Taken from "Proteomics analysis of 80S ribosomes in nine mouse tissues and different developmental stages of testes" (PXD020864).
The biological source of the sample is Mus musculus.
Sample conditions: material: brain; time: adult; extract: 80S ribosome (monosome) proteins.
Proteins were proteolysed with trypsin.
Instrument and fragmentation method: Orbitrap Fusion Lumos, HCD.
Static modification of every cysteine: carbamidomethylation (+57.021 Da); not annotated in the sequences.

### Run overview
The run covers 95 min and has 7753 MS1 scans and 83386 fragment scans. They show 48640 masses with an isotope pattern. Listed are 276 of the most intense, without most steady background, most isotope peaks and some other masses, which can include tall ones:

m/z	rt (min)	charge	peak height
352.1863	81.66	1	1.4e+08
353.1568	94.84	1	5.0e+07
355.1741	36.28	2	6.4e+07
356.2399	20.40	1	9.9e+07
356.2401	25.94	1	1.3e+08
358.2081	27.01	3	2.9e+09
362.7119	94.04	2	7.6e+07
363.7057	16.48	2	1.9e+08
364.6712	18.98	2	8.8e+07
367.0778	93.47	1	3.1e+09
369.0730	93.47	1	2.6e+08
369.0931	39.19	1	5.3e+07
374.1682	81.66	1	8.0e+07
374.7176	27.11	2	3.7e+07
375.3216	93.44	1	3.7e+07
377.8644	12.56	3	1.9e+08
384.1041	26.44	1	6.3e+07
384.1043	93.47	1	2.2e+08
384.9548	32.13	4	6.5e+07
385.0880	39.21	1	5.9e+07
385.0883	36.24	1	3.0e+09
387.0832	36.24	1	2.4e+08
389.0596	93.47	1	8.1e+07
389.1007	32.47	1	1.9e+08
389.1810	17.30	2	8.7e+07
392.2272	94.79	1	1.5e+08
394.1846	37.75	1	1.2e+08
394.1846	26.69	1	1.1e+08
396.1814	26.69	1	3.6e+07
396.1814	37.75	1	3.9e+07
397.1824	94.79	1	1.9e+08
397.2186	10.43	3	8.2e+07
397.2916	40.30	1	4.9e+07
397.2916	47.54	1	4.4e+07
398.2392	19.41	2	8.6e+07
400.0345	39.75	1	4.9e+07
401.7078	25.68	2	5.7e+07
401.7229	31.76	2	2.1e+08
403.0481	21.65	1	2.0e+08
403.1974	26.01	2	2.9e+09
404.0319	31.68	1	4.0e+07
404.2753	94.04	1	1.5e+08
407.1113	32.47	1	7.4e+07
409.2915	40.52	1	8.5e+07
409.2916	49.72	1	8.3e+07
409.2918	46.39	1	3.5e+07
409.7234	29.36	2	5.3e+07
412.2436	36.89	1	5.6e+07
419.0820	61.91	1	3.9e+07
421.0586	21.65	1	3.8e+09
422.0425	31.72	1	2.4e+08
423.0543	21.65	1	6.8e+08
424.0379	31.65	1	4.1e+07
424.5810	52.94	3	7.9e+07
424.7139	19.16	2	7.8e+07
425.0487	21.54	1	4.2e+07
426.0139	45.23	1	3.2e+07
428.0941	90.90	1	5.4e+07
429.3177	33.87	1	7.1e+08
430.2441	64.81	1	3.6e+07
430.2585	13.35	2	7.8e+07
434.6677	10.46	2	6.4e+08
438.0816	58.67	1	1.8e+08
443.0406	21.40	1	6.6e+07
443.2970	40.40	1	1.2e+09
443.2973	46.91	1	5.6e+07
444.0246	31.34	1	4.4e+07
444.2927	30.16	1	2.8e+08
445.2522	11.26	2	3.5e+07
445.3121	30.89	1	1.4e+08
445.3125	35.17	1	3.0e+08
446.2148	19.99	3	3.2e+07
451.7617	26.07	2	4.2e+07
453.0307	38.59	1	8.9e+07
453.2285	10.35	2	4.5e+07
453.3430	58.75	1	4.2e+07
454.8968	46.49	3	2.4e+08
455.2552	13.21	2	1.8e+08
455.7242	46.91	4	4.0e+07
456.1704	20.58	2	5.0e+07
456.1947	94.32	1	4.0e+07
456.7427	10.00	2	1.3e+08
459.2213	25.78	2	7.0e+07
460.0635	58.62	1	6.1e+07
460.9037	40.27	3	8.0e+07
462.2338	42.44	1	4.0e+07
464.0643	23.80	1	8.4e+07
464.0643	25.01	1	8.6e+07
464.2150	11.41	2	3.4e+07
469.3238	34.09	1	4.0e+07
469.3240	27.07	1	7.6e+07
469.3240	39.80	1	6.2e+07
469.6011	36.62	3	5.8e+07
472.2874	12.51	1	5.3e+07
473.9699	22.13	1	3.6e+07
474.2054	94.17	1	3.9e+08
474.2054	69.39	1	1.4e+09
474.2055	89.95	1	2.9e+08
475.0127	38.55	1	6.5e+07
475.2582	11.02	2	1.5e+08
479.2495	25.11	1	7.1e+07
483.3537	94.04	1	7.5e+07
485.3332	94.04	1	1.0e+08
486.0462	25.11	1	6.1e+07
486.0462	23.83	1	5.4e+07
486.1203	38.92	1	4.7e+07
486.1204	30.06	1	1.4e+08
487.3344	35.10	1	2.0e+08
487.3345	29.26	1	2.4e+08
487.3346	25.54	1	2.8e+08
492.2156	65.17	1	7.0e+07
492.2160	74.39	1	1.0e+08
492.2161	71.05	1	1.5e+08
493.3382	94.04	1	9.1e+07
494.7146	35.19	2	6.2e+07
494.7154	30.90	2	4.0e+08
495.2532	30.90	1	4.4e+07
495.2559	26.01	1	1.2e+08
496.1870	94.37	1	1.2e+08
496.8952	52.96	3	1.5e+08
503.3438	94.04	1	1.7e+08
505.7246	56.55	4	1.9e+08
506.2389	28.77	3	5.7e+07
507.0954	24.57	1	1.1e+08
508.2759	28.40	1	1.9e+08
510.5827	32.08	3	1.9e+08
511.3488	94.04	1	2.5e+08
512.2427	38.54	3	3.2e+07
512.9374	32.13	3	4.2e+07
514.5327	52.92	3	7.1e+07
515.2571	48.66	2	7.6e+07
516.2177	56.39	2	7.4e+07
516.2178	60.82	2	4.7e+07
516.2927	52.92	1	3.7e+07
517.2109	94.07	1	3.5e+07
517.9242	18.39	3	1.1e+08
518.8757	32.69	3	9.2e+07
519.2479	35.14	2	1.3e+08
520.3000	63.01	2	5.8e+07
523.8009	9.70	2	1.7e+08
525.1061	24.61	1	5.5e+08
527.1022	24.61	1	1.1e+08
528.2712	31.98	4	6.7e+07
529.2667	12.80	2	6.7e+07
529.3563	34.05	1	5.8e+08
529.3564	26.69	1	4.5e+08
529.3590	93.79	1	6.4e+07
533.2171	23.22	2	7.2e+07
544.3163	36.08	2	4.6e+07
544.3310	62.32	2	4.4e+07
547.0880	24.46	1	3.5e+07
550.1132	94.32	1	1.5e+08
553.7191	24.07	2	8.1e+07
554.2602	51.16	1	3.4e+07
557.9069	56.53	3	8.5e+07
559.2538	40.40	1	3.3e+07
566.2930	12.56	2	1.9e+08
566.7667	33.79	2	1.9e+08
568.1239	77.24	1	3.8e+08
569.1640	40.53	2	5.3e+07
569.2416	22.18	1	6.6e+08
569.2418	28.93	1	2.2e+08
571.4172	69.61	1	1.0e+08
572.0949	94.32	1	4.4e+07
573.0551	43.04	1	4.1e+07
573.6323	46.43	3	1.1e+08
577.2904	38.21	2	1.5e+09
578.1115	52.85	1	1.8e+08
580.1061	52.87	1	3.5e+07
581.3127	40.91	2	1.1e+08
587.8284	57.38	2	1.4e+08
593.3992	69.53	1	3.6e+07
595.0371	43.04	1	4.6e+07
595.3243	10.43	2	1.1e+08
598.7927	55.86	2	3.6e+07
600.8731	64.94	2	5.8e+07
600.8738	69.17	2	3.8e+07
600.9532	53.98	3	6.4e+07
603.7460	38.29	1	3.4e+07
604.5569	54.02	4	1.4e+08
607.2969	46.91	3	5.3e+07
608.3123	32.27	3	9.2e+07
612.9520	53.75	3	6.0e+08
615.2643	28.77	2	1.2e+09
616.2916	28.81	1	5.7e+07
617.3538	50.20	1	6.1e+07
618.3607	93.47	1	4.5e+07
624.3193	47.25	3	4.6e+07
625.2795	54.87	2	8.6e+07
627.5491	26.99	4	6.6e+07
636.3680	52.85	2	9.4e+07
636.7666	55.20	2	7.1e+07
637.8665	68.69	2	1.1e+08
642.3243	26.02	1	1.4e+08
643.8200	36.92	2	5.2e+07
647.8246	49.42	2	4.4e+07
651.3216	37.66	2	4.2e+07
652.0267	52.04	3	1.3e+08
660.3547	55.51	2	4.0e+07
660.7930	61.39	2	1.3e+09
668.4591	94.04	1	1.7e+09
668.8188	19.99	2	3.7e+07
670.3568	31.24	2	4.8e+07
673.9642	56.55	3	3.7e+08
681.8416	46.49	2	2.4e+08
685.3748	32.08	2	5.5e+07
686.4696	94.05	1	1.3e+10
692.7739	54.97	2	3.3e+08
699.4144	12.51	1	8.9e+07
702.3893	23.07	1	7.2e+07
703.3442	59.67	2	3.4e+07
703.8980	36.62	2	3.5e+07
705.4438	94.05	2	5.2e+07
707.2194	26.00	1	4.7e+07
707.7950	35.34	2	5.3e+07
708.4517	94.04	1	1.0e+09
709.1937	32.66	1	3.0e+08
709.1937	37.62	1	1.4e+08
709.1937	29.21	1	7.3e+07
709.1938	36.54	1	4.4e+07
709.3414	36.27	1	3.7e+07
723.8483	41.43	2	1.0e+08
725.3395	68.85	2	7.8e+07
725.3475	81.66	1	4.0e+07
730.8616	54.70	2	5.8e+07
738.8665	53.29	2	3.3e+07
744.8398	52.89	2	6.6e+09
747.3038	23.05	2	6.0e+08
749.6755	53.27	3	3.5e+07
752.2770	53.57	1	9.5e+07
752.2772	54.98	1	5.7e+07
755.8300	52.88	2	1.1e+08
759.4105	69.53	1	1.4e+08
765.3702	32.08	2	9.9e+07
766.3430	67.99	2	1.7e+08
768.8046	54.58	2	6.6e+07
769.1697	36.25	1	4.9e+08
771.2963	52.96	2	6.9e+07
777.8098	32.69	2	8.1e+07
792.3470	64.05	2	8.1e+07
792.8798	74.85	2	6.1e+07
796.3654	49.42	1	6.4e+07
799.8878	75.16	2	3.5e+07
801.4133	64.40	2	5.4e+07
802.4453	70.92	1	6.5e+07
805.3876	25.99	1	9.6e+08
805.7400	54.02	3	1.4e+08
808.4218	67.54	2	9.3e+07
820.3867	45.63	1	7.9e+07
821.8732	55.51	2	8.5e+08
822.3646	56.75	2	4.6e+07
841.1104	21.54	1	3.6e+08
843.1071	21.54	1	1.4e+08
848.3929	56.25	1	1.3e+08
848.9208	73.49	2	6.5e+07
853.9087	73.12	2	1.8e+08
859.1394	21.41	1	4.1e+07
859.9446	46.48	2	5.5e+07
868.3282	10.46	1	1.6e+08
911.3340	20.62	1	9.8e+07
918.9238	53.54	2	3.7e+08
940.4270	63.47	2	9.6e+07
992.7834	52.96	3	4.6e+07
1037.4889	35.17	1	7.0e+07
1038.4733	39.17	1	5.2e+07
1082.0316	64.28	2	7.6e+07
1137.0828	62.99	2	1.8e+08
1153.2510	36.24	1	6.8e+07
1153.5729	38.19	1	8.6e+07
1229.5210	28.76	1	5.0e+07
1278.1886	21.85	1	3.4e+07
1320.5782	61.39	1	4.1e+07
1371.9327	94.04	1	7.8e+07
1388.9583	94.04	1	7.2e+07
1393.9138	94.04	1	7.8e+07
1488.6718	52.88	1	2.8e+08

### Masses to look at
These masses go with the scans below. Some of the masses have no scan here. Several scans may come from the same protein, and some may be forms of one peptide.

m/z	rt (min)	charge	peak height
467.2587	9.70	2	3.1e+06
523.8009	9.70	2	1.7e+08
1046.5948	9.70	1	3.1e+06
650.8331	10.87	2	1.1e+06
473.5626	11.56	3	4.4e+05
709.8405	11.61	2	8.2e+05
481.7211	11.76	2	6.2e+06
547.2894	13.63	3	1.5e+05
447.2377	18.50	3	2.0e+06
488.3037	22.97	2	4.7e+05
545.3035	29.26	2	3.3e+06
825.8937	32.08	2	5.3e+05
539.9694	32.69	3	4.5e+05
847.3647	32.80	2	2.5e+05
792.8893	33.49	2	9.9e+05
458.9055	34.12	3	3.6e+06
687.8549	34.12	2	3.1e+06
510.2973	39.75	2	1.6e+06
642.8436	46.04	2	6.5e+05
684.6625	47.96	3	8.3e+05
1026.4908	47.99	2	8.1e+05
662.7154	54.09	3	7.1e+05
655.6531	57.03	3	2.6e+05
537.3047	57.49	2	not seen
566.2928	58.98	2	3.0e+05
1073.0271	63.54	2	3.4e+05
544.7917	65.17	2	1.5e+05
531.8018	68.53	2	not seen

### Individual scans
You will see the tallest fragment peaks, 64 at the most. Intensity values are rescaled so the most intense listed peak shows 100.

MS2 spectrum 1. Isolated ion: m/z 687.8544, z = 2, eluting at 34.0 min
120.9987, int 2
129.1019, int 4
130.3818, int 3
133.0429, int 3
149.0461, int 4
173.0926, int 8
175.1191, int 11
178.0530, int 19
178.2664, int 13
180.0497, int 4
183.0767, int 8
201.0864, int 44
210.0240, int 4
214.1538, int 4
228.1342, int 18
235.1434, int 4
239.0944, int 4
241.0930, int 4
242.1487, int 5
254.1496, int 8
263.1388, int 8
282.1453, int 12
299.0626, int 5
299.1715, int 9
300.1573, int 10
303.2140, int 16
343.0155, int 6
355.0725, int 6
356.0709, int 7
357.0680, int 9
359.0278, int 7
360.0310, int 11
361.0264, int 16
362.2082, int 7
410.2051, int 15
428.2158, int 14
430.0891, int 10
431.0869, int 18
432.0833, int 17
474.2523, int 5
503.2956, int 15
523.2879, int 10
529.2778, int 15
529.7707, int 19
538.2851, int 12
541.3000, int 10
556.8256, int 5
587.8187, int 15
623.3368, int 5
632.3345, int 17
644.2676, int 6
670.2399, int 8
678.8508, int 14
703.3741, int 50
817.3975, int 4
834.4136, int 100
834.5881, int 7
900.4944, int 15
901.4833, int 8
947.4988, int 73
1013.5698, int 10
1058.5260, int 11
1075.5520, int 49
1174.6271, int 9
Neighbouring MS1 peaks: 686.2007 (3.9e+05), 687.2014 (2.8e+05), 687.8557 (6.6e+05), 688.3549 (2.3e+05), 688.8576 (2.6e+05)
What each peak is:
y_1 175.1191
y_2 303.2140
y_4 503.2956
y_5 632.3345
y_6 703.3741
y_7 834.4136
y_8 947.4988
y_8(2+) 474.2523
y_9 1075.5520
y_9(2+) 538.2851
y_10 1174.6271
y_10(2+) 587.8187
y_11(2+) 623.3368
b_2 201.0864
b_3 300.1573
b_4 428.2158
b_5 541.3000
y_7-NH3 817.3975
y_9-NH3 1058.5260
y_9-H2O(2+) 529.2778
y_9-NH3(2+) 529.7707
b_2-H2O 183.0767
b_3-H2O 282.1453
b_4-H2O 410.2051
b_5-H2O 523.2879
a_2 173.0926
prec-H2O(2+) 678.8508
int QL-CO 214.1538
int VQ 228.1342
int QL 242.1487
int AVQ 299.1715
Proposed sequence: EAVQLMAEAEKR (99%)
Source protein: Beta-soluble NSF attachment protein (Napb, P28663)

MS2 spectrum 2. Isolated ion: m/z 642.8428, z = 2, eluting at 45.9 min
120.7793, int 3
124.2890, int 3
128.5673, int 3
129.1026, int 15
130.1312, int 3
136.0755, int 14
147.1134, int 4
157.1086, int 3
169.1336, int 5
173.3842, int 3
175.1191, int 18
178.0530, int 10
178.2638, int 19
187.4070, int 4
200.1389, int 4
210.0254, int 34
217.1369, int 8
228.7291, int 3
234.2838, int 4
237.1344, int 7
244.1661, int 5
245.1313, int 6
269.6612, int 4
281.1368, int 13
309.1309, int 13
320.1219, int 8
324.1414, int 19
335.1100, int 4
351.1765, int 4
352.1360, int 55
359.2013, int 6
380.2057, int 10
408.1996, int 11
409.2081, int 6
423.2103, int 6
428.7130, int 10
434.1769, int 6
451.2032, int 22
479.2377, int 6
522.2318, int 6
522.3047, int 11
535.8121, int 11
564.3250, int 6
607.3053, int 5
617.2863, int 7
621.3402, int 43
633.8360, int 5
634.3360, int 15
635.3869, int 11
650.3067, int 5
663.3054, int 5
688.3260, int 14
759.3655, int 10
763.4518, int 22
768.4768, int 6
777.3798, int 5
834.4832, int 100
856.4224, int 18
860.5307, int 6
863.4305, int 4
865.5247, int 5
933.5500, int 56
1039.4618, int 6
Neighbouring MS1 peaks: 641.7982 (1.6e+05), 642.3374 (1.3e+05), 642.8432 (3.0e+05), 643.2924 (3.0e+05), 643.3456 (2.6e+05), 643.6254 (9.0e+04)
What each peak is:
y_1 175.1191
y_4 522.3047
y_5 635.3869
y_6 763.4518
y_7 834.4832
y_8 933.5500
y_9(2+) 535.8121
y_10(2+) 564.3250
b_4 352.1360
b_5 451.2032
b_6 522.2318
b_7 650.3067
y_1-H2O 157.1086
a_4 324.1414
a_5 423.2103
prec-H2O(2+) 633.8360
prec-NH3(2+) 634.3360
int HV 237.1344
int GGHV 351.1765
imm(Y) 136.0755
Proposed sequence: [+43.0058]-GGGHVAQIYAIR (80%) or something else (20%)
Source protein: Small ribosomal subunit protein uS9 (Rps16, P14131), if the peptide is right

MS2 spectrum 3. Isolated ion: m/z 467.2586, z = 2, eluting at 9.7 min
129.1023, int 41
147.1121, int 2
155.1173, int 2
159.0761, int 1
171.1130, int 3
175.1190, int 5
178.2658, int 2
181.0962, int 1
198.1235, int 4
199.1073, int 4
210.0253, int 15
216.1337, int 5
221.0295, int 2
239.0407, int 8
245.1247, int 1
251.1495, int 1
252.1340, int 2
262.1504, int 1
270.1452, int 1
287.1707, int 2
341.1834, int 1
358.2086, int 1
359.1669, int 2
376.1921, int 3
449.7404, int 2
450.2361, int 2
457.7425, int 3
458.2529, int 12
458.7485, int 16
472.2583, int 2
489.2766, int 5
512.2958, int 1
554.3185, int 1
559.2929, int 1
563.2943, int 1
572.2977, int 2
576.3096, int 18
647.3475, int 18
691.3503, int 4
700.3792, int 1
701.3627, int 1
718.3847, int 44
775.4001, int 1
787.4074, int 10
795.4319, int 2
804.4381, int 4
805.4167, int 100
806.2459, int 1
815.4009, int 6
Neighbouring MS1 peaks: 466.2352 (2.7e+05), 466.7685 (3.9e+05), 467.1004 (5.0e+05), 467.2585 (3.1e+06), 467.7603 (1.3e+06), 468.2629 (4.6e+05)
What each peak is:
y_1 175.1190
y_2 262.1504
y_3 376.1921
y_4 489.2766
y_5 576.3096
y_6 647.3475
y_7 718.3847
y_8 805.4167
b_2 216.1337
b_3 287.1707
b_4 358.2086
y_2-NH3 245.1247
y_3-NH3 359.1669
y_7-H2O 700.3792
y_7-NH3 701.3627
y_8-H2O 787.4074
b_2-H2O 198.1235
b_2-NH3 199.1073
b_3-NH3 270.1452
b_4-NH3 341.1834
prec-H2O(2+) 458.2529
prec-NH3(2+) 458.7485
int SA 159.0761
Proposed sequence: KSAASLNSR (99%)
Source protein: Serine protease 1 (PRSS1, P00760, Bos taurus), a common contaminant

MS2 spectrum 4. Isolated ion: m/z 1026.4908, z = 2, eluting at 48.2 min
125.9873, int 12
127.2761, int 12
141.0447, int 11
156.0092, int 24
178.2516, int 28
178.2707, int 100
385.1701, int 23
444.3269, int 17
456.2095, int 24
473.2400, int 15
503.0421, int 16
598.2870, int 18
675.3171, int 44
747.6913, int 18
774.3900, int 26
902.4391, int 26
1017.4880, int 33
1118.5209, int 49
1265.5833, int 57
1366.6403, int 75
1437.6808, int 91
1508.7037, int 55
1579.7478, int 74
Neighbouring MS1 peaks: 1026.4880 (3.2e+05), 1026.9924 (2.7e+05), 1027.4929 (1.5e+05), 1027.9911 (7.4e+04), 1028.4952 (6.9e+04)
What each peak is:
y_9 675.3171
y_10 774.3900
y_11 902.4391
y_13 1118.5209
y_14 1265.5833
y_15 1366.6403
y_16 1437.6808
y_17 1508.7037
y_18 1579.7478
b_5 473.2400
b_4-NH3 385.1701
b_5-NH3 456.2095
b_7-NH3 598.2870
prec-H2O(2+) 1017.4880
Proposed sequence: QTTAAAAATFSEQVGGGSGGAGR (90%)
Source protein: Synapsin-1 (Syn1, O88935)

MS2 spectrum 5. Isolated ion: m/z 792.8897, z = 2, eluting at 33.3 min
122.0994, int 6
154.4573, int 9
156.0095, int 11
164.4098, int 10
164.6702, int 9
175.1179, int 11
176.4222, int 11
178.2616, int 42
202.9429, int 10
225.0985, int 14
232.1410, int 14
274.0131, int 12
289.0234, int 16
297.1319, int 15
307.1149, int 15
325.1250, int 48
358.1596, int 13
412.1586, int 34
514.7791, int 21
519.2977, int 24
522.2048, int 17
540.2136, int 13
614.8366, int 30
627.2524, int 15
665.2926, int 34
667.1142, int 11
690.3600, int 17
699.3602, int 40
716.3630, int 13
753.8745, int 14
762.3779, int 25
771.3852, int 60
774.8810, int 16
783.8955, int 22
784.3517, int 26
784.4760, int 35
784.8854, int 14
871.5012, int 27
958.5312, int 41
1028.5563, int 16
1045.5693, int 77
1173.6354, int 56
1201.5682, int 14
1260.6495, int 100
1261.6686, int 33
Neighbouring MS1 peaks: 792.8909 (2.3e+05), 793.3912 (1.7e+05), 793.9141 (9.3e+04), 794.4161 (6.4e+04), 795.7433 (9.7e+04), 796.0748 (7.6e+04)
What each peak is:
y_1 175.1179
y_2 232.1410
y_8 784.4760
y_9 871.5012
y_10 958.5312
y_11 1045.5693
y_12 1173.6354
y_13 1260.6495
y_14(2+) 699.3602
b_3 325.1250
b_4 412.1586
b_5 540.2136
b_6 627.2524
y_11-NH3 1028.5563
y_11-NH3(2+) 514.7791
y_14-H2O(2+) 690.3600
b_3-H2O 307.1149
b_5-H2O 522.2048
a_3 297.1319
prec-H2O(2+) 783.8955
int SH 225.0985
Proposed sequence: [+43.0058]-GSHSQSSSPGALTLGR (85%) or something else (15%)
Source protein: Synapsin-1 (Syn1, O88935)

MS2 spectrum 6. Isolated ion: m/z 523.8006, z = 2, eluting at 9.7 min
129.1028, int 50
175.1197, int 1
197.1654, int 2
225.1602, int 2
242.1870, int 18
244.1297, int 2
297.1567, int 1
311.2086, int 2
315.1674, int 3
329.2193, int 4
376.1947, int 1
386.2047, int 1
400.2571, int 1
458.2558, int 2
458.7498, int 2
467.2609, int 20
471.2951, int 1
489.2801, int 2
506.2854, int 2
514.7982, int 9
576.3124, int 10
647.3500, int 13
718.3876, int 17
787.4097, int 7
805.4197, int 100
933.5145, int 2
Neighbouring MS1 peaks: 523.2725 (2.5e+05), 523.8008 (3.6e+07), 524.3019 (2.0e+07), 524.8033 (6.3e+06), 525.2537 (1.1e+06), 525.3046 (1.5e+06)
Relative to scan 3, this peptide measures about 113.08 Da heavier. The two peak together, so the shorter may have broken off the longer in the ion source. The peaks in common include that scan's y_1, y_3, y_4, y_5, y_6, y_7 and y_8. Moved by the same mass: that scan's b_2 to 329.2193 (b_3 here), b_3 to 400.2571 (b_4 here), b_4 to 471.2951 (b_5 here).
What each peak is:
y_1 175.1197
y_3 376.1947
y_4 489.2801
y_5 576.3124
y_6 647.3500
y_7 718.3876
y_8 805.4197
y_9 933.5145
y_9(2+) 467.2609
b_2 242.1870
b_3 329.2193
b_4 400.2571
b_5 471.2951
y_8-H2O 787.4097
y_9-H2O(2+) 458.2558
y_9-NH3(2+) 458.7498
b_2-NH3 225.1602
b_3-H2O 311.2086
prec-H2O(2+) 514.7982
int SLN-H2O 297.1567
int SLN 315.1674
int ASLN 386.2047
Proposed sequence: LKSAASLNSR (99%)
Source protein: Serine protease 1 (PRSS1, P00760, Bos taurus), a common contaminant

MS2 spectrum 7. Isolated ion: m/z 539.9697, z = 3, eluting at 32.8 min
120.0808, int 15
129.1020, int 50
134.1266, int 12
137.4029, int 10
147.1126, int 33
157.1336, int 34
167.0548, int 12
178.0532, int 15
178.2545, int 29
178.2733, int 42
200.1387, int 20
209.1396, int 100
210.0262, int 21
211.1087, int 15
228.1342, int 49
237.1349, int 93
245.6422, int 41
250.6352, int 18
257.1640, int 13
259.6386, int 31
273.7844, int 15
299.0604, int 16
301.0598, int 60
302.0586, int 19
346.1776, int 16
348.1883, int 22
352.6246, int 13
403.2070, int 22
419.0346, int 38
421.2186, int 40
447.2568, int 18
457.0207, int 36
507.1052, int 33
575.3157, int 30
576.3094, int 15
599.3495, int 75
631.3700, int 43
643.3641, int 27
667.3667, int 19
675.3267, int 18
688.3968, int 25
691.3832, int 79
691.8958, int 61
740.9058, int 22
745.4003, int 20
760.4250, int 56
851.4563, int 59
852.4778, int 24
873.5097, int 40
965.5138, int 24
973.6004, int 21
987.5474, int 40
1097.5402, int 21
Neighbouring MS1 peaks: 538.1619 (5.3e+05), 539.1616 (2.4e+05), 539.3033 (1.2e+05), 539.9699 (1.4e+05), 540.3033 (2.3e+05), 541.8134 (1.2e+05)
What each peak is:
y_1 147.1126
y_5 631.3700
y_6 760.4250
y_7 873.5097
y_8 987.5474
y_10(2+) 599.3495
y_12(2+) 691.3832
b_2 237.1349
b_4 421.2186
b_5(2+) 259.6386
b_7 745.4003
y_1-H2O 129.1020
b_4-H2O 403.2070
b_5-H2O(2+) 250.6352
a_2 209.1396
int LN-CO 200.1387
int LN 228.1342
Proposed sequence: HVPSPLNLEEVQKK (99%)
Source protein: SH3-containing GRB2-like protein 3-interacting protein 1 (Sgip1, Q8VD37)

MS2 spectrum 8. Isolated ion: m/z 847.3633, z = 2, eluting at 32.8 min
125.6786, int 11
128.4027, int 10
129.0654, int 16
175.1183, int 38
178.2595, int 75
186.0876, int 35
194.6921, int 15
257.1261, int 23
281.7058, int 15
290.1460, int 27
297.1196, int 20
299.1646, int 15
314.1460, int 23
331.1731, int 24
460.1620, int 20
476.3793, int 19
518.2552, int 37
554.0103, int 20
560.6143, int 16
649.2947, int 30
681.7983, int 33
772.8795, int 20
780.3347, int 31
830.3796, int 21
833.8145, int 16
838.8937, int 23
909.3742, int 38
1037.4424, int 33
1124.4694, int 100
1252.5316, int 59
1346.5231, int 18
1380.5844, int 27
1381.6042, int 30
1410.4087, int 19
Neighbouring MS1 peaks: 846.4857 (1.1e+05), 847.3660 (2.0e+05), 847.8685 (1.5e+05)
What each peak is:
y_1 175.1183
y_2 290.1460
y_4 518.2552
y_5 649.2947
y_6 780.3347
y_7 909.3742
y_8 1037.4424
y_9 1124.4694
y_10 1252.5316
y_11 1380.5844
b_2 129.0654
b_3 186.0876
b_4 314.1460
b_4-NH3 297.1196
int QQ 257.1261
Proposed sequence: GAGQQQSQEMMEVDR (99%)
Source protein: Protein phosphatase 1 regulatory subunit 7 (Ppp1r7, Q3UM45)

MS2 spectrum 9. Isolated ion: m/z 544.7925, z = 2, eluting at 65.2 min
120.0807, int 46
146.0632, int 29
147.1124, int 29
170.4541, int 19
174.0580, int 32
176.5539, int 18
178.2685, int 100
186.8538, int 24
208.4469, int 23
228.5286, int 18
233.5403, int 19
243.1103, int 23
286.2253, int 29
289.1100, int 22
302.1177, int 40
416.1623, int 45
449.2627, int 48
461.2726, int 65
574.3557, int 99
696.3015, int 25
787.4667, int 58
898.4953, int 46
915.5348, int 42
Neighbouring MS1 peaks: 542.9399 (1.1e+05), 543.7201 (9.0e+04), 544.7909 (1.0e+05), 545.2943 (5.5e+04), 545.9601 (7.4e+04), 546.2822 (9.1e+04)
What each peak is:
y_1 147.1124
y_4 461.2726
y_5 574.3557
y_7 787.4667
y_8 915.5348
b_1 174.0580
b_2 302.1177
b_3 416.1623
y_8-NH3 898.4953
y_8-H2O(2+) 449.2627
a_1 146.0632
int QN 243.1103
Proposed sequence: [+42.0106]-MQNVINTVK (99%)
Source protein: Ubiquitin-like-conjugating enzyme ATG3 (Atg3, Q9CPX6)

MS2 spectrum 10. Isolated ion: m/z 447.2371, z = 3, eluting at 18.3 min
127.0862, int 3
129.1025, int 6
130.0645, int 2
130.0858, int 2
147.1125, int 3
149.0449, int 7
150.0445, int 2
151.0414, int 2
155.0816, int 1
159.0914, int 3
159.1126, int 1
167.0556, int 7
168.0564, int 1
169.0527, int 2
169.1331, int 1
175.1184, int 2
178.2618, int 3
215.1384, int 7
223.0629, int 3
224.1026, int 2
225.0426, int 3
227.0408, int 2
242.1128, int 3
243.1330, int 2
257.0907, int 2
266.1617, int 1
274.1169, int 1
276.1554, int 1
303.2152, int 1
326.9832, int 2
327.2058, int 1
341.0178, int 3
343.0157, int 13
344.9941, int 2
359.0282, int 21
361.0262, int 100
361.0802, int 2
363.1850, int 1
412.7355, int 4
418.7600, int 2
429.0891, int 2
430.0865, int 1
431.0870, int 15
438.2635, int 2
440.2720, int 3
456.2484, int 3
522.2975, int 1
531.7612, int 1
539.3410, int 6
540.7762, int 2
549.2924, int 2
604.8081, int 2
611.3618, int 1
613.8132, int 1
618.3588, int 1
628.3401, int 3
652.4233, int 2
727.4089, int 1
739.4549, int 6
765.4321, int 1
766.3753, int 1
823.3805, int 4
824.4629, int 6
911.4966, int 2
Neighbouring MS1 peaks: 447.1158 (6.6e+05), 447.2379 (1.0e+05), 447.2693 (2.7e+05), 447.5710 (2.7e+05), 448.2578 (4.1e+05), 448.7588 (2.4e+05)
What each peak is:
y_1 147.1125
y_2 276.1554
y_3 363.1850
y_5 628.3401
y_6 727.4089
y_7 824.4629
y_7(2+) 412.7355
y_8 911.4966
y_8(2+) 456.2484
y_9(2+) 549.2924
y_10(2+) 613.8132
b_2 243.1330
y_1-H2O 129.1025
y_1-NH3 130.0858
y_9-NH3(2+) 540.7762
y_10-H2O(2+) 604.8081
a_2 215.1384
imm(W) 159.0914
Proposed sequence: LEWSPVHKSEK (99%)
Source protein: V-type proton ATPase subunit H (Atp6v1h, Q8BVE3)

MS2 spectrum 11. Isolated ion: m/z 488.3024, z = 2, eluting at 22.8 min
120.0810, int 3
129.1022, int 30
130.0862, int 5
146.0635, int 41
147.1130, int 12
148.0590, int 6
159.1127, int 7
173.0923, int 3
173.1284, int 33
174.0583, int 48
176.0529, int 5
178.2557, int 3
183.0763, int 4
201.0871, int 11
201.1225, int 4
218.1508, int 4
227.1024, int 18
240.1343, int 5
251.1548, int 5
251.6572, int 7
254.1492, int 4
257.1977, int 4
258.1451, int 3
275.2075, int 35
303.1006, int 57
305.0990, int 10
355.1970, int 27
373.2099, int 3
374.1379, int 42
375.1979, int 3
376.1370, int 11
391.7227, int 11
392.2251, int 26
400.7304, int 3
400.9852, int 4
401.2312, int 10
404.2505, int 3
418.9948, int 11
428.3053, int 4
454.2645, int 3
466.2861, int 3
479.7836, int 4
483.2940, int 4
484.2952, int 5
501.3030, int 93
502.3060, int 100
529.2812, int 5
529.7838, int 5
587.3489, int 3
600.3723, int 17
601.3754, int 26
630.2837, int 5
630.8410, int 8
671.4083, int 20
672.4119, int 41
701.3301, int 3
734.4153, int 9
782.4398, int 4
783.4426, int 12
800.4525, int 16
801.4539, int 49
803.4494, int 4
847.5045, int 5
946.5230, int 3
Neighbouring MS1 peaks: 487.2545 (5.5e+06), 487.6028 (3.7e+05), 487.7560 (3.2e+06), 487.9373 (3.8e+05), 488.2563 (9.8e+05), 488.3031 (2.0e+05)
What each peak is: -
Proposed sequence: unassigned

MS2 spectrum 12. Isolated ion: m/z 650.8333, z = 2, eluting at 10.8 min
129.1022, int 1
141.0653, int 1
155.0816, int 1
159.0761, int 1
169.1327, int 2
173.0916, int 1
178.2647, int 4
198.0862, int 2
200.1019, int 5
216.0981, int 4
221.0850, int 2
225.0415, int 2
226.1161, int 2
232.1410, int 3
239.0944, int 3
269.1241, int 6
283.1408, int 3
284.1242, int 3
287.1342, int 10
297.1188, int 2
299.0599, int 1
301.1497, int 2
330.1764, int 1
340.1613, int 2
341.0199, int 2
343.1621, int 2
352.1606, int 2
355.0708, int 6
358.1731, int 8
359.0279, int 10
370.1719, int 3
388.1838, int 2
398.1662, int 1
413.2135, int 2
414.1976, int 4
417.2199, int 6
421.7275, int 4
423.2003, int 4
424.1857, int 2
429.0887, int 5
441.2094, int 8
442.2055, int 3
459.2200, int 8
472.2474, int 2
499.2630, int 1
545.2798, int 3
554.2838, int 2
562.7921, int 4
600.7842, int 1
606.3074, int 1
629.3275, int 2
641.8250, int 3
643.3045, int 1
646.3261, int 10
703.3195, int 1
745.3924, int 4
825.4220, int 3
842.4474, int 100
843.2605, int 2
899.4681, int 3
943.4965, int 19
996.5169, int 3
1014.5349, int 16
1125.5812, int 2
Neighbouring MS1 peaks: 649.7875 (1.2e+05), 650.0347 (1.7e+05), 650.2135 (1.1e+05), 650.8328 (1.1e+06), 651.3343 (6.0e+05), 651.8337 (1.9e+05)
What each peak is:
y_2 232.1410
y_4 417.2199
y_5 545.2798
y_6 646.3261
y_7 745.3924
y_8 842.4474
y_8(2+) 421.7275
y_9 943.4965
y_9(2+) 472.2474
y_10 1014.5349
b_2 159.0761
b_3 287.1342
b_4 358.1731
b_5 459.2200
y_8-NH3 825.4220
y_8-NH3(2+) 413.2135
y_10-H2O 996.5169
y_10-NH3(2+) 499.2630
y_11-H2O(2+) 562.7921
y_12-H2O(2+) 606.3074
b_2-H2O 141.0653
b_3-H2O 269.1241
b_4-H2O 340.1613
b_5-H2O 441.2094
a_4 330.1764
prec-H2O(2+) 641.8250
int AT-H2O 155.0816
int AT 173.0916
int SQ-H2O 198.0862
int QA 200.1019
int SQ 216.0981
int QAT-H2O 283.1408
int QAT 301.1497
int SQAT 388.1838
Proposed sequence: ASQATPVTQGQGR (99%)
Source protein: Synapsin-1 (Syn1, O88935)

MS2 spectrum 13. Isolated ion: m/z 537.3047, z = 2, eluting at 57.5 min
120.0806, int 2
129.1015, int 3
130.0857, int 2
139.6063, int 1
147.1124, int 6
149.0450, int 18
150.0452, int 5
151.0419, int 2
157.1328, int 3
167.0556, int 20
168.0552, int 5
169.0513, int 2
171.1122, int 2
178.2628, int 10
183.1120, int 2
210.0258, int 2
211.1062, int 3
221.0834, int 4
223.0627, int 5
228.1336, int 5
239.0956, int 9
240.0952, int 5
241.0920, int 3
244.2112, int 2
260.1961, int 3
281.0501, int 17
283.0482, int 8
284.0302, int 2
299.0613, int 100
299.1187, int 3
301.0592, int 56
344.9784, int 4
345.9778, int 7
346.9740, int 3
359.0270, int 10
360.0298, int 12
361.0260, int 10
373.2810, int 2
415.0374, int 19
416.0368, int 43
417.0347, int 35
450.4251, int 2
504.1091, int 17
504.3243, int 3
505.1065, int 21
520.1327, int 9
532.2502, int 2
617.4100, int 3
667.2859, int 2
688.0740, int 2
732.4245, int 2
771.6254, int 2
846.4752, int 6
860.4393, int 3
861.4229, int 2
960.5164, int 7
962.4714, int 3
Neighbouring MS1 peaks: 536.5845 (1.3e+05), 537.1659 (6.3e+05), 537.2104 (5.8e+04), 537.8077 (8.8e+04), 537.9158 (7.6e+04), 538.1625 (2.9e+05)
What each peak is:
y_1 147.1124
y_2 260.1961
y_3 373.2810
y_4 504.3243
y_5 617.4100
y_6 732.4245
y_7 846.4752
y_8 960.5164
b_2 228.1336
y_1-H2O 129.1015
y_1-NH3 130.0857
b_2-NH3 211.1062
Proposed sequence: LNNDIMLIK (75%) or LNNDIMLLK (15%)
The I/L forms fit the peaks equally well.
Source protein: Serine protease 1 (PRSS1, P00760, Bos taurus) (or a close relative), a common contaminant

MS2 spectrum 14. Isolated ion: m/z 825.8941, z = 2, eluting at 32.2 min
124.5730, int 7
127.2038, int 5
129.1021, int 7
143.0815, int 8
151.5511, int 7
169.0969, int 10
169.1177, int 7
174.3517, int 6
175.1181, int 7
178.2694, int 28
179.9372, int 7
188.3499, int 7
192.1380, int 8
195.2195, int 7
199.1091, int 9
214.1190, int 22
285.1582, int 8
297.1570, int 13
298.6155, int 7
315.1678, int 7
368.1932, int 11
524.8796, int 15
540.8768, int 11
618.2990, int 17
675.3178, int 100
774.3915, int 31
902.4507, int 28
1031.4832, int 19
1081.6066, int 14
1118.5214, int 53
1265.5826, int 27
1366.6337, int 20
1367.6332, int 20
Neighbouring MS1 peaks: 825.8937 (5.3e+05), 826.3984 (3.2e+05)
Against scan 4, the neutral mass is about 401.19 Da lighter. Recurring here: that scan's y_9, y_10, y_11, y_13, y_14 and y_15.
What each peak is:
y_1 175.1181
y_8 618.2990
y_9 675.3178
y_10 774.3915
y_11 902.4507
y_12 1031.4832
y_13 1118.5214
y_14 1265.5826
y_15 1366.6337
b_2 143.0815
b_3 214.1190
b_4 285.1582
b_5-H2O 368.1932
int AAAT 315.1678
y_15 13C 1367.6332
Proposed sequence: AAAATFSEQVGGGSGGAGR (99%)
Source protein: Synapsin-1 (Syn1, O88935)

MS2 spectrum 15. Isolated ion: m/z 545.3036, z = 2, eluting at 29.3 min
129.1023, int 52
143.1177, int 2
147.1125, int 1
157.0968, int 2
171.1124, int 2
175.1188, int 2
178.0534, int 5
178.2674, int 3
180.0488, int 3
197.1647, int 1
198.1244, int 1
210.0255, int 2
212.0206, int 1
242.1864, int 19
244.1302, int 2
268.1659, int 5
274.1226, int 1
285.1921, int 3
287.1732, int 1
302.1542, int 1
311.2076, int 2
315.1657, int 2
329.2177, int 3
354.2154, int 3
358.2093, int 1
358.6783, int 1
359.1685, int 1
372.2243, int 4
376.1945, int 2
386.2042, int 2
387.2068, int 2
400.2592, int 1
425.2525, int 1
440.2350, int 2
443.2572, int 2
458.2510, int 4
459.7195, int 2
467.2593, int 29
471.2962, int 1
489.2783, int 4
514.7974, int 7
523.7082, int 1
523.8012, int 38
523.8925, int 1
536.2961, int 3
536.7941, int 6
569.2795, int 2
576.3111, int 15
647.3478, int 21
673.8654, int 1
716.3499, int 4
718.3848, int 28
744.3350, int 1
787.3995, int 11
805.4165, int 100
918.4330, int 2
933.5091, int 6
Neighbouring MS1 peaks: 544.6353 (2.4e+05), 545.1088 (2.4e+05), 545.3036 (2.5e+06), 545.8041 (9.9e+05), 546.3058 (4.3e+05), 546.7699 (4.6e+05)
Against scan 6, this peptide measures about 43.01 Da heavier. Recurring here: that scan's y_3, y_4, y_5, y_6, y_7, y_8, y_9 and y_9(2+). Moved by the same mass: scan 6's b_2 to 285.1921, b_3 to 372.2243, b_4 to 443.2572.
What each peak is:
y_1 175.1188
y_3 376.1945
y_4 489.2783
y_5 576.3111
y_6 647.3478
y_7 718.3848
y_8 805.4165
y_9 933.5091
y_9(2+) 467.2593
b_1 157.0968
b_2 285.1921
b_3 372.2243
b_4 443.2572
b_9(2+) 458.2510
y_3-NH3 359.1685
y_8-H2O 787.3995
b_2-NH3 268.1659
b_3-H2O 354.2154
b_4-H2O 425.2525
a_1 129.1023
prec-H2O(2+) 536.2961
prec-NH3(2+) 536.7941
int KSA 287.1732
int SLN 315.1657
int KSAA 358.2093
int ASLN 386.2042
Proposed sequence: [+43.0058]-LKSAASLNSR (85%) or something else (15%)
Source protein: Serine protease 1 (PRSS1, P00760, Bos taurus), a common contaminant

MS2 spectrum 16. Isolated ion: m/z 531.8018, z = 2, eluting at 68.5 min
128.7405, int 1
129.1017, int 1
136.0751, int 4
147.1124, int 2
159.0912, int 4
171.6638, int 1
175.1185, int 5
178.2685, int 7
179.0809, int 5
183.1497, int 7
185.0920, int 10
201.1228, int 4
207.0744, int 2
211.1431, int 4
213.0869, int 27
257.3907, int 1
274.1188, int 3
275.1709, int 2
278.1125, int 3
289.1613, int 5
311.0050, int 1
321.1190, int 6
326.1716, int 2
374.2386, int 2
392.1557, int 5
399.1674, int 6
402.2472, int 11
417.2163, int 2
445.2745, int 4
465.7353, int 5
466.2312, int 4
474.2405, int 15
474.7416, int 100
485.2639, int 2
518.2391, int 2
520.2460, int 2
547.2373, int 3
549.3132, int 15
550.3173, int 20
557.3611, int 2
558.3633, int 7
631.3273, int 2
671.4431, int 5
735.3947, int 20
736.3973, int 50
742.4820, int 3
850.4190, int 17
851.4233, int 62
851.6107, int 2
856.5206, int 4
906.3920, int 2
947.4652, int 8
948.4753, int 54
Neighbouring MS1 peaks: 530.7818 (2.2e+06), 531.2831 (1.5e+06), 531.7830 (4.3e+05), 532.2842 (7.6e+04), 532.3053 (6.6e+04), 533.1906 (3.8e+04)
What each peak is:
y_1 147.1124
y_2 275.1709
y_3 374.2386
y_4 445.2745
y_5 558.3633
y_6 671.4431
y_7 742.4820
y_8 856.5206
b_1 207.0744
b_2 321.1190
b_3 392.1557
y_1-H2O 129.1017
a_1 179.0809
imm(Y) 136.0751
Proposed sequence: [+43.0058]-YNALLAVQK (40%) or something else (60%)
Source protein: V-type proton ATPase subunit H (Atp6v1h, Q8BVE3), if the peptide is right

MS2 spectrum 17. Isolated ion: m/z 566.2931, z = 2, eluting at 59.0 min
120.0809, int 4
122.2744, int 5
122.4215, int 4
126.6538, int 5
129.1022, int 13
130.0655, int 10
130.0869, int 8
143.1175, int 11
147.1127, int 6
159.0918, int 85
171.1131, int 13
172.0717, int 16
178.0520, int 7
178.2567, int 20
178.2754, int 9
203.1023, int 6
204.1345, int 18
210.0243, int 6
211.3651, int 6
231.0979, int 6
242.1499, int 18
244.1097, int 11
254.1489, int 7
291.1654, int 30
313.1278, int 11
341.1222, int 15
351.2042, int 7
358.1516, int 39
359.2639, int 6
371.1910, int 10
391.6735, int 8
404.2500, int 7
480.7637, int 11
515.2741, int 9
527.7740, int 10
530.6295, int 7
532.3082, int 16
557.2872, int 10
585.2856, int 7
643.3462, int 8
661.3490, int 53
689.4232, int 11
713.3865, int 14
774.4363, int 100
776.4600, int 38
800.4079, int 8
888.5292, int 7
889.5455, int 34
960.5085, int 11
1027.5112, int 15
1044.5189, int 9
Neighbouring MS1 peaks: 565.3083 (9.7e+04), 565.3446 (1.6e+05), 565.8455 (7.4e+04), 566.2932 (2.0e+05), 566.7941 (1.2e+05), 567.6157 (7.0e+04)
What each peak is:
y_1 147.1127
y_2 204.1345
y_3 291.1654
y_4 404.2500
y_5 532.3082
y_6 661.3490
y_7 774.4363
y_8 960.5085
y_8(2+) 480.7637
b_2 172.0717
b_3 358.1516
y_1-H2O 129.1022
y_1-NH3 130.0869
y_6-H2O 643.3462
b_3-NH3 341.1222
prec-H2O(2+) 557.2872
int QI 242.1499
int GW 244.1097
int LEQ 371.1910
imm(W) 159.0918
Proposed sequence: NGWLEQISGK (99%)
Source protein: Heterochromatin protein 1-binding protein 3 (Hp1bp3, Q3TEA8)

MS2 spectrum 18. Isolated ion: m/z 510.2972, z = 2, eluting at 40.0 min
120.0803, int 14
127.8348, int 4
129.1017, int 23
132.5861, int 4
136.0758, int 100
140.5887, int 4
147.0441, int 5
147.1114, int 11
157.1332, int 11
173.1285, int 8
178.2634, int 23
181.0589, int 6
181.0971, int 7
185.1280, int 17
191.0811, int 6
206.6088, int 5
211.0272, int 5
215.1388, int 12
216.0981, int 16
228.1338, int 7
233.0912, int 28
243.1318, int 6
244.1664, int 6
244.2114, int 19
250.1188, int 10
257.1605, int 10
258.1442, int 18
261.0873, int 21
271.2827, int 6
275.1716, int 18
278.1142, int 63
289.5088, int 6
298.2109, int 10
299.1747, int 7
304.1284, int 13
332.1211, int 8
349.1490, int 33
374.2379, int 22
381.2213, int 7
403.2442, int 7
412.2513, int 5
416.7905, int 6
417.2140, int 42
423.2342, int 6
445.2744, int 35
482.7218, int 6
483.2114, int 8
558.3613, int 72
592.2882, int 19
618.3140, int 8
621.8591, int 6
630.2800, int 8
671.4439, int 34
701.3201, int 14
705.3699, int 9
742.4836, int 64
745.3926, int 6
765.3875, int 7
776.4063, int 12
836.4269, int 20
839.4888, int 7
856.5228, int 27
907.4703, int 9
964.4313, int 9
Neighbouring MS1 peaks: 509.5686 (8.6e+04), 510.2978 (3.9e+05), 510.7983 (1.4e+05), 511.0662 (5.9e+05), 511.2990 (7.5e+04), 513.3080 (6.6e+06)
What each peak is:
y_1 147.1114
y_2 275.1716
y_3 374.2379
y_4 445.2744
y_5 558.3613
y_6 671.4439
y_7 742.4836
y_8 856.5228
b_2 278.1142
b_3 349.1490
y_1-H2O 129.1017
y_2-H2O 257.1605
y_2-NH3 258.1442
y_8-NH3 839.4888
b_2-NH3 261.0873
b_3-NH3 332.1211
a_2 250.1188
int AL-CO 157.1332
int AL 185.1280
int VQ 228.1338
int ALL 298.2109
int NALL 412.2513
imm(Y) 136.0758
Proposed sequence: YNALLAVQK (99%)
Source protein: V-type proton ATPase subunit H (Atp6v1h, Q8BVE3)

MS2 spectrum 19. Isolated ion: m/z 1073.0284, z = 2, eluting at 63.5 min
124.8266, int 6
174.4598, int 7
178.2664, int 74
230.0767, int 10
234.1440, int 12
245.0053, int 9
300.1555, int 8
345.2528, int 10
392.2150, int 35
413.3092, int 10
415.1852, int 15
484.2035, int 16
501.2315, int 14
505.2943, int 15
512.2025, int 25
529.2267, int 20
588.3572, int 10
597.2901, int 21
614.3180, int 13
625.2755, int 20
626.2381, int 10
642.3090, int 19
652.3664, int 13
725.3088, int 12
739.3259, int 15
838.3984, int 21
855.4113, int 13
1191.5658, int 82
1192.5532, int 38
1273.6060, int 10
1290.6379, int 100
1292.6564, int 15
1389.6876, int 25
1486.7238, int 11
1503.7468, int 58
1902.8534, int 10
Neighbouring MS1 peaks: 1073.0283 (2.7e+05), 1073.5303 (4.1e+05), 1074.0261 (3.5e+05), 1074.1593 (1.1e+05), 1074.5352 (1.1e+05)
What each peak is:
y_2 234.1440
y_4 392.2150
y_5 505.2943
y_6 652.3664
y_11 1191.5658
y_12 1290.6379
y_13 1389.6876
y_14 1503.7468
b_3 300.1555
b_4 415.1852
b_5 529.2267
b_6 642.3090
b_8 855.4113
y_12-NH3 1273.6060
y_14-NH3 1486.7238
b_5-NH3 512.2025
b_6-NH3 625.2755
b_7-NH3 739.3259
b_8-NH3 838.3984
a_5 501.2315
a_6 614.3180
int DN 230.0767
Proposed sequence: LGEDNINVVE[-18.0106]GNEQFISASK (45%) or LGEDNINVVEGNE[-18.0106]QFISASK (40%) or something else (15%)
The doubt is over which residue is modified.
Source protein: Serine protease 1 (PRSS1, P00760, Bos taurus), a common contaminant

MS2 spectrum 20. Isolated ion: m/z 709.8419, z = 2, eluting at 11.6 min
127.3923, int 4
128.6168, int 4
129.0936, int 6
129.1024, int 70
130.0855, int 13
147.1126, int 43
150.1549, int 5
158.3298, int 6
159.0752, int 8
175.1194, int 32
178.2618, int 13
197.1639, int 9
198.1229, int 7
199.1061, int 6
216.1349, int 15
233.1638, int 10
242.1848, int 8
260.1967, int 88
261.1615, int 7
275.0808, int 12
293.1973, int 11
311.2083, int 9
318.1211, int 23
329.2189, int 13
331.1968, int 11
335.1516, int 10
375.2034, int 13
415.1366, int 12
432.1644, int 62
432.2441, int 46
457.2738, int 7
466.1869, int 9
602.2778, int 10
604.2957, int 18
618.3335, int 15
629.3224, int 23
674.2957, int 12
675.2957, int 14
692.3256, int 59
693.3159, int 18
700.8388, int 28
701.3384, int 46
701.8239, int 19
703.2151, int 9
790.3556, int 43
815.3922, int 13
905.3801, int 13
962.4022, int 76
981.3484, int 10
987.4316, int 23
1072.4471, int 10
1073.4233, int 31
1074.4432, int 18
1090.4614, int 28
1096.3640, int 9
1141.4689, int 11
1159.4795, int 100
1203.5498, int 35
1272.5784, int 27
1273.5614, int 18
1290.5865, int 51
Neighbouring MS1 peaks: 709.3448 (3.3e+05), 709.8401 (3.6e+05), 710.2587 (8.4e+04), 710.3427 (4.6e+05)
What each peak is:
y_1 147.1126
y_2 260.1967
y_4 432.2441
y_6 604.2957
y_8 790.3556
y_9 905.3801
y_10 962.4022
y_11 1090.4614
y_12 1203.5498
y_12(2+) 602.2778
y_13 1290.5865
b_2 216.1349
b_3 329.2189
b_4 457.2738
b_6 629.3224
b_8 815.3922
b_10 987.4316
b_12 1159.4795
b_13 1272.5784
y_1-H2O 129.1024
y_1-NH3 130.0855
y_2-H2O 242.1848
y_11-H2O 1072.4471
y_11-NH3 1073.4233
y_13-NH3 1273.5614
b_2-H2O 198.1229
b_2-NH3 199.1061
b_3-H2O 311.2083
b_12-H2O 1141.4689
prec-H2O(2+) 700.8388
prec-NH3(2+) 701.3384
Proposed sequence: KSIQGDGEGDGDLK (99%)
Source protein: Beta-soluble NSF attachment protein (Napb, P28663)

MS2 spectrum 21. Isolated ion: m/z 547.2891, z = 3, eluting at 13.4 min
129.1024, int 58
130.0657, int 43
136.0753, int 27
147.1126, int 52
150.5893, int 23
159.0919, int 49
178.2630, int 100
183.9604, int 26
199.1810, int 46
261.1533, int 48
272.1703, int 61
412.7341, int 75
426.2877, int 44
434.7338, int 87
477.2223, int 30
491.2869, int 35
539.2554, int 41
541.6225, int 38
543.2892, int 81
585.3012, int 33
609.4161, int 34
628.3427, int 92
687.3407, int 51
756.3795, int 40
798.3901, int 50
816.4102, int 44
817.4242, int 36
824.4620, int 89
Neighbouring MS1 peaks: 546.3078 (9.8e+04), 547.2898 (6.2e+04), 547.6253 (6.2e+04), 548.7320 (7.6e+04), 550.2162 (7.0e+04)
Compared with scan 10, this peptide measures about 300.16 Da heavier. The peaks in common include that scan's y_1, y_5, y_7 and y_7(2+). Moved by the same mass: scan 10's b_2 to 543.2892 (b_5 here).
What each peak is:
y_1 147.1126
y_4 491.2869
y_5 628.3427
y_7 824.4620
y_7(2+) 412.7341
b_5 543.2892
b_7 816.4102
y_1-H2O 129.1024
y_2-NH3(2+) 130.0657
b_7-H2O 798.3901
prec-NH3(3+) 541.6225
imm(W) 159.0919
Proposed sequence: SGRLEWSPVHKSEK (90%)
Source protein: V-type proton ATPase subunit H (Atp6v1h, Q8BVE3)

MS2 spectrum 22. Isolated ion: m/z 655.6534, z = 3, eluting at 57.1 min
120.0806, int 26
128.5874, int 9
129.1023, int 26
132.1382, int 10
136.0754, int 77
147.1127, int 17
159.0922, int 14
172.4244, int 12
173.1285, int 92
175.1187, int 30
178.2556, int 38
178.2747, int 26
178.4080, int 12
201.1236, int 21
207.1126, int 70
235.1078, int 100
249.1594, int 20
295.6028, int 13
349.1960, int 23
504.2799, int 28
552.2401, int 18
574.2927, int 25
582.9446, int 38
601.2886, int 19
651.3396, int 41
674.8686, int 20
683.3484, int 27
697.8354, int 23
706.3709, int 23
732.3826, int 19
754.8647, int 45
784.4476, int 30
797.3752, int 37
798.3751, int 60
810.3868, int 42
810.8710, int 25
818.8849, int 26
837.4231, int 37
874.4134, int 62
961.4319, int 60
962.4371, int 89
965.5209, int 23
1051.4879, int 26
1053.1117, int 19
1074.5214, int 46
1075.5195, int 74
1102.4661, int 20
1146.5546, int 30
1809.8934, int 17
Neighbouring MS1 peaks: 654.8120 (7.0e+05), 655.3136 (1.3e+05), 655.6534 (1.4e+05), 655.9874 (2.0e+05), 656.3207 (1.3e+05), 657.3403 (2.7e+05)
What each peak is:
y_1 175.1187
y_4 504.2799
y_5 651.3396
y_6 837.4231
y_7 965.5209
y_11(2+) 697.8354
y_12(2+) 754.8647
y_13(2+) 818.8849
b_2 201.1236
y_13-NH3(2+) 810.3868
y_14-NH3(2+) 874.4134
a_2 173.1285
imm(F) 120.0806
imm(W) 159.0922
Proposed sequence: SLQQNADNEKWFSLER (99%)
Source protein: Receptor-type tyrosine-protein phosphatase N2 (Ptprn2, P80560)

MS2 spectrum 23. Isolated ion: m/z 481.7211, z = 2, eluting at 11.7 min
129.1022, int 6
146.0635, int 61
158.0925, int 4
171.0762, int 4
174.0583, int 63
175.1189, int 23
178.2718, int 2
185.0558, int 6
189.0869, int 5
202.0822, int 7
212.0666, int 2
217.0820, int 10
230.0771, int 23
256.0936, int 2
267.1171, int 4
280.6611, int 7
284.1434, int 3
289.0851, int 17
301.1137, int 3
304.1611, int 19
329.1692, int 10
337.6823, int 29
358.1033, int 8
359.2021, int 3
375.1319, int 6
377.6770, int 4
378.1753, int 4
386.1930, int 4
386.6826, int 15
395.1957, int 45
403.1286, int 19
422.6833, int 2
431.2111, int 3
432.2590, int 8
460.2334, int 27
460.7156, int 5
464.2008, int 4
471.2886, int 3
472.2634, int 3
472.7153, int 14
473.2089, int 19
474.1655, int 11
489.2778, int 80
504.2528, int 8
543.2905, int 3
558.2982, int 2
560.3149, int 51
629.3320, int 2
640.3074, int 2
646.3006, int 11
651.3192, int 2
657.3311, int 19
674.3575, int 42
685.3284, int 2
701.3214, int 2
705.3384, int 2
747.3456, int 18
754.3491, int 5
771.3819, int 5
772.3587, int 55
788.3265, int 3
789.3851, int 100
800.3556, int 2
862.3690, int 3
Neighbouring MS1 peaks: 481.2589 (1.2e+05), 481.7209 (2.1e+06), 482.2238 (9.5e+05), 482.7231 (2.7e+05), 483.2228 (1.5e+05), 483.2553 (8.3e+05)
What each peak is:
y_1 175.1189
y_2 304.1611
y_3 432.2590
y_4 489.2778
y_5 560.3149
y_5(2+) 280.6611
y_6 674.3575
y_6(2+) 337.6823
y_7 789.3851
y_7(2+) 395.1957
b_1 174.0583
b_2 289.0851
b_3 403.1286
b_4 474.1655
b_7 788.3265
y_1-NH3 158.0925
y_5-NH3 543.2905
y_6-NH3 657.3311
y_6-NH3(2+) 329.1692
y_7-NH3 772.3587
y_7-H2O(2+) 386.1930
y_7-NH3(2+) 386.6826
a_1 146.0635
a_3 375.1319
prec-H2O(2+) 472.7153
prec-NH3(2+) 473.2089
int DN-CO 202.0822
int DN 230.0771
int DNA 301.1137
Proposed sequence: [+42.0106]-MDNAGKER (99%)
Source protein: Beta-soluble NSF attachment protein (Napb, P28663)
Further peaks fit a co-eluting peptide: TDTGEPMGR (2+), giving b_2 217.0820, y_4 460.2334, y_6 646.3006, y_7 747.3456, y_8 862.3690

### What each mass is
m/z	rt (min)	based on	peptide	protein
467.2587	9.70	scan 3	KSAASLNSR	PRSS1 of Bos taurus, a contaminant
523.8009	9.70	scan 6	LKSAASLNSR	PRSS1 of Bos taurus, a contaminant
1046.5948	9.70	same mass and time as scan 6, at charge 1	LKSAASLNSR	PRSS1 of Bos taurus, a contaminant
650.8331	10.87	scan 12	ASQATPVTQGQGR	Syn1
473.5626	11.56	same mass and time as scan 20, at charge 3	KSIQGDGEGDGDLK	Napb
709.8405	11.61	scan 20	KSIQGDGEGDGDLK	Napb
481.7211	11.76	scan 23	[+42.0106]-MDNAGKER	Napb
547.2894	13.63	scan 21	SGRLEWSPVHKSEK	Atp6v1h
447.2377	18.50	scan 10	LEWSPVHKSEK	Atp6v1h
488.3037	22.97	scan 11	unlabelled	-
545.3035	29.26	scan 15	[+43.0058]-LKSAASLNSR	PRSS1 of Bos taurus, a contaminant
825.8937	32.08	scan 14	AAAATFSEQVGGGSGGAGR	Syn1
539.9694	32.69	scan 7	HVPSPLNLEEVQKK	Sgip1
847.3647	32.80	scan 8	GAGQQQSQEMMEVDR	Ppp1r7
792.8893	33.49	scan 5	[+43.0058]-GSHSQSSSPGALTLGR	Syn1
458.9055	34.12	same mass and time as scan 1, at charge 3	EAVQLMAEAEKR	Napb
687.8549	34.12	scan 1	EAVQLMAEAEKR	Napb
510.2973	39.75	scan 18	YNALLAVQK	Atp6v1h
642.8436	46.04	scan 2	[+43.0058]-GGGHVAQIYAIR (uncertain)	Rps16, if the peptide is right
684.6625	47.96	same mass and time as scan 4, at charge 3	QTTAAAAATFSEQVGGGSGGAGR	Syn1
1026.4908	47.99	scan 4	QTTAAAAATFSEQVGGGSGGAGR	Syn1
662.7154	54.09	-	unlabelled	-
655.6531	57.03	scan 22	SLQQNADNEKWFSLER	Ptprn2
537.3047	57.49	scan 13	LNNDIMLIK (I or L uncertain)	PRSS1 of Bos taurus (or a close relative), a contaminant
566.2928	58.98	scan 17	NGWLEQISGK	Hp1bp3
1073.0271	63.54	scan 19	LGEDNINVVE[-18.0106]GNEQFISASK (site uncertain)	PRSS1 of Bos taurus, a contaminant
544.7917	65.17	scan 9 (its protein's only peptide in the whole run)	[+42.0106]-MQNVINTVK	Atg3 (rests on one peptide)
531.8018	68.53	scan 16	[+43.0058]-YNALLAVQK (only a guess)	Atp6v1h, if the peptide is right

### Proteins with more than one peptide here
- Scans 1, 20 and 23: 3 peptides of Beta-soluble NSF attachment protein (Napb, P28663). These scans cover residues 1-20 and 285-298 of its 298 residues.
- Scans 3, 6, 13, 15 and 19: 4 peptides of Serine protease 1 (PRSS1, P00760, Bos taurus), a common contaminant. These scans cover residues 73-92 and 104-122 of its 246 residues. 1 of the peptides could also come from a close relative.
- Scans 4, 5, 12 and 14: 4 peptides of Synapsin-1 (Syn1, O88935). These scans cover residues 86-108, 431-446 and 519-531 of its 706 residues.
- Scans 10, 18 and 21: 3 peptides of V-type proton ATPase subunit H (Atp6v1h, Q8BVE3). These scans cover residues 361-374 and 450-458 of its 483 residues. Scan 16 may belong here too.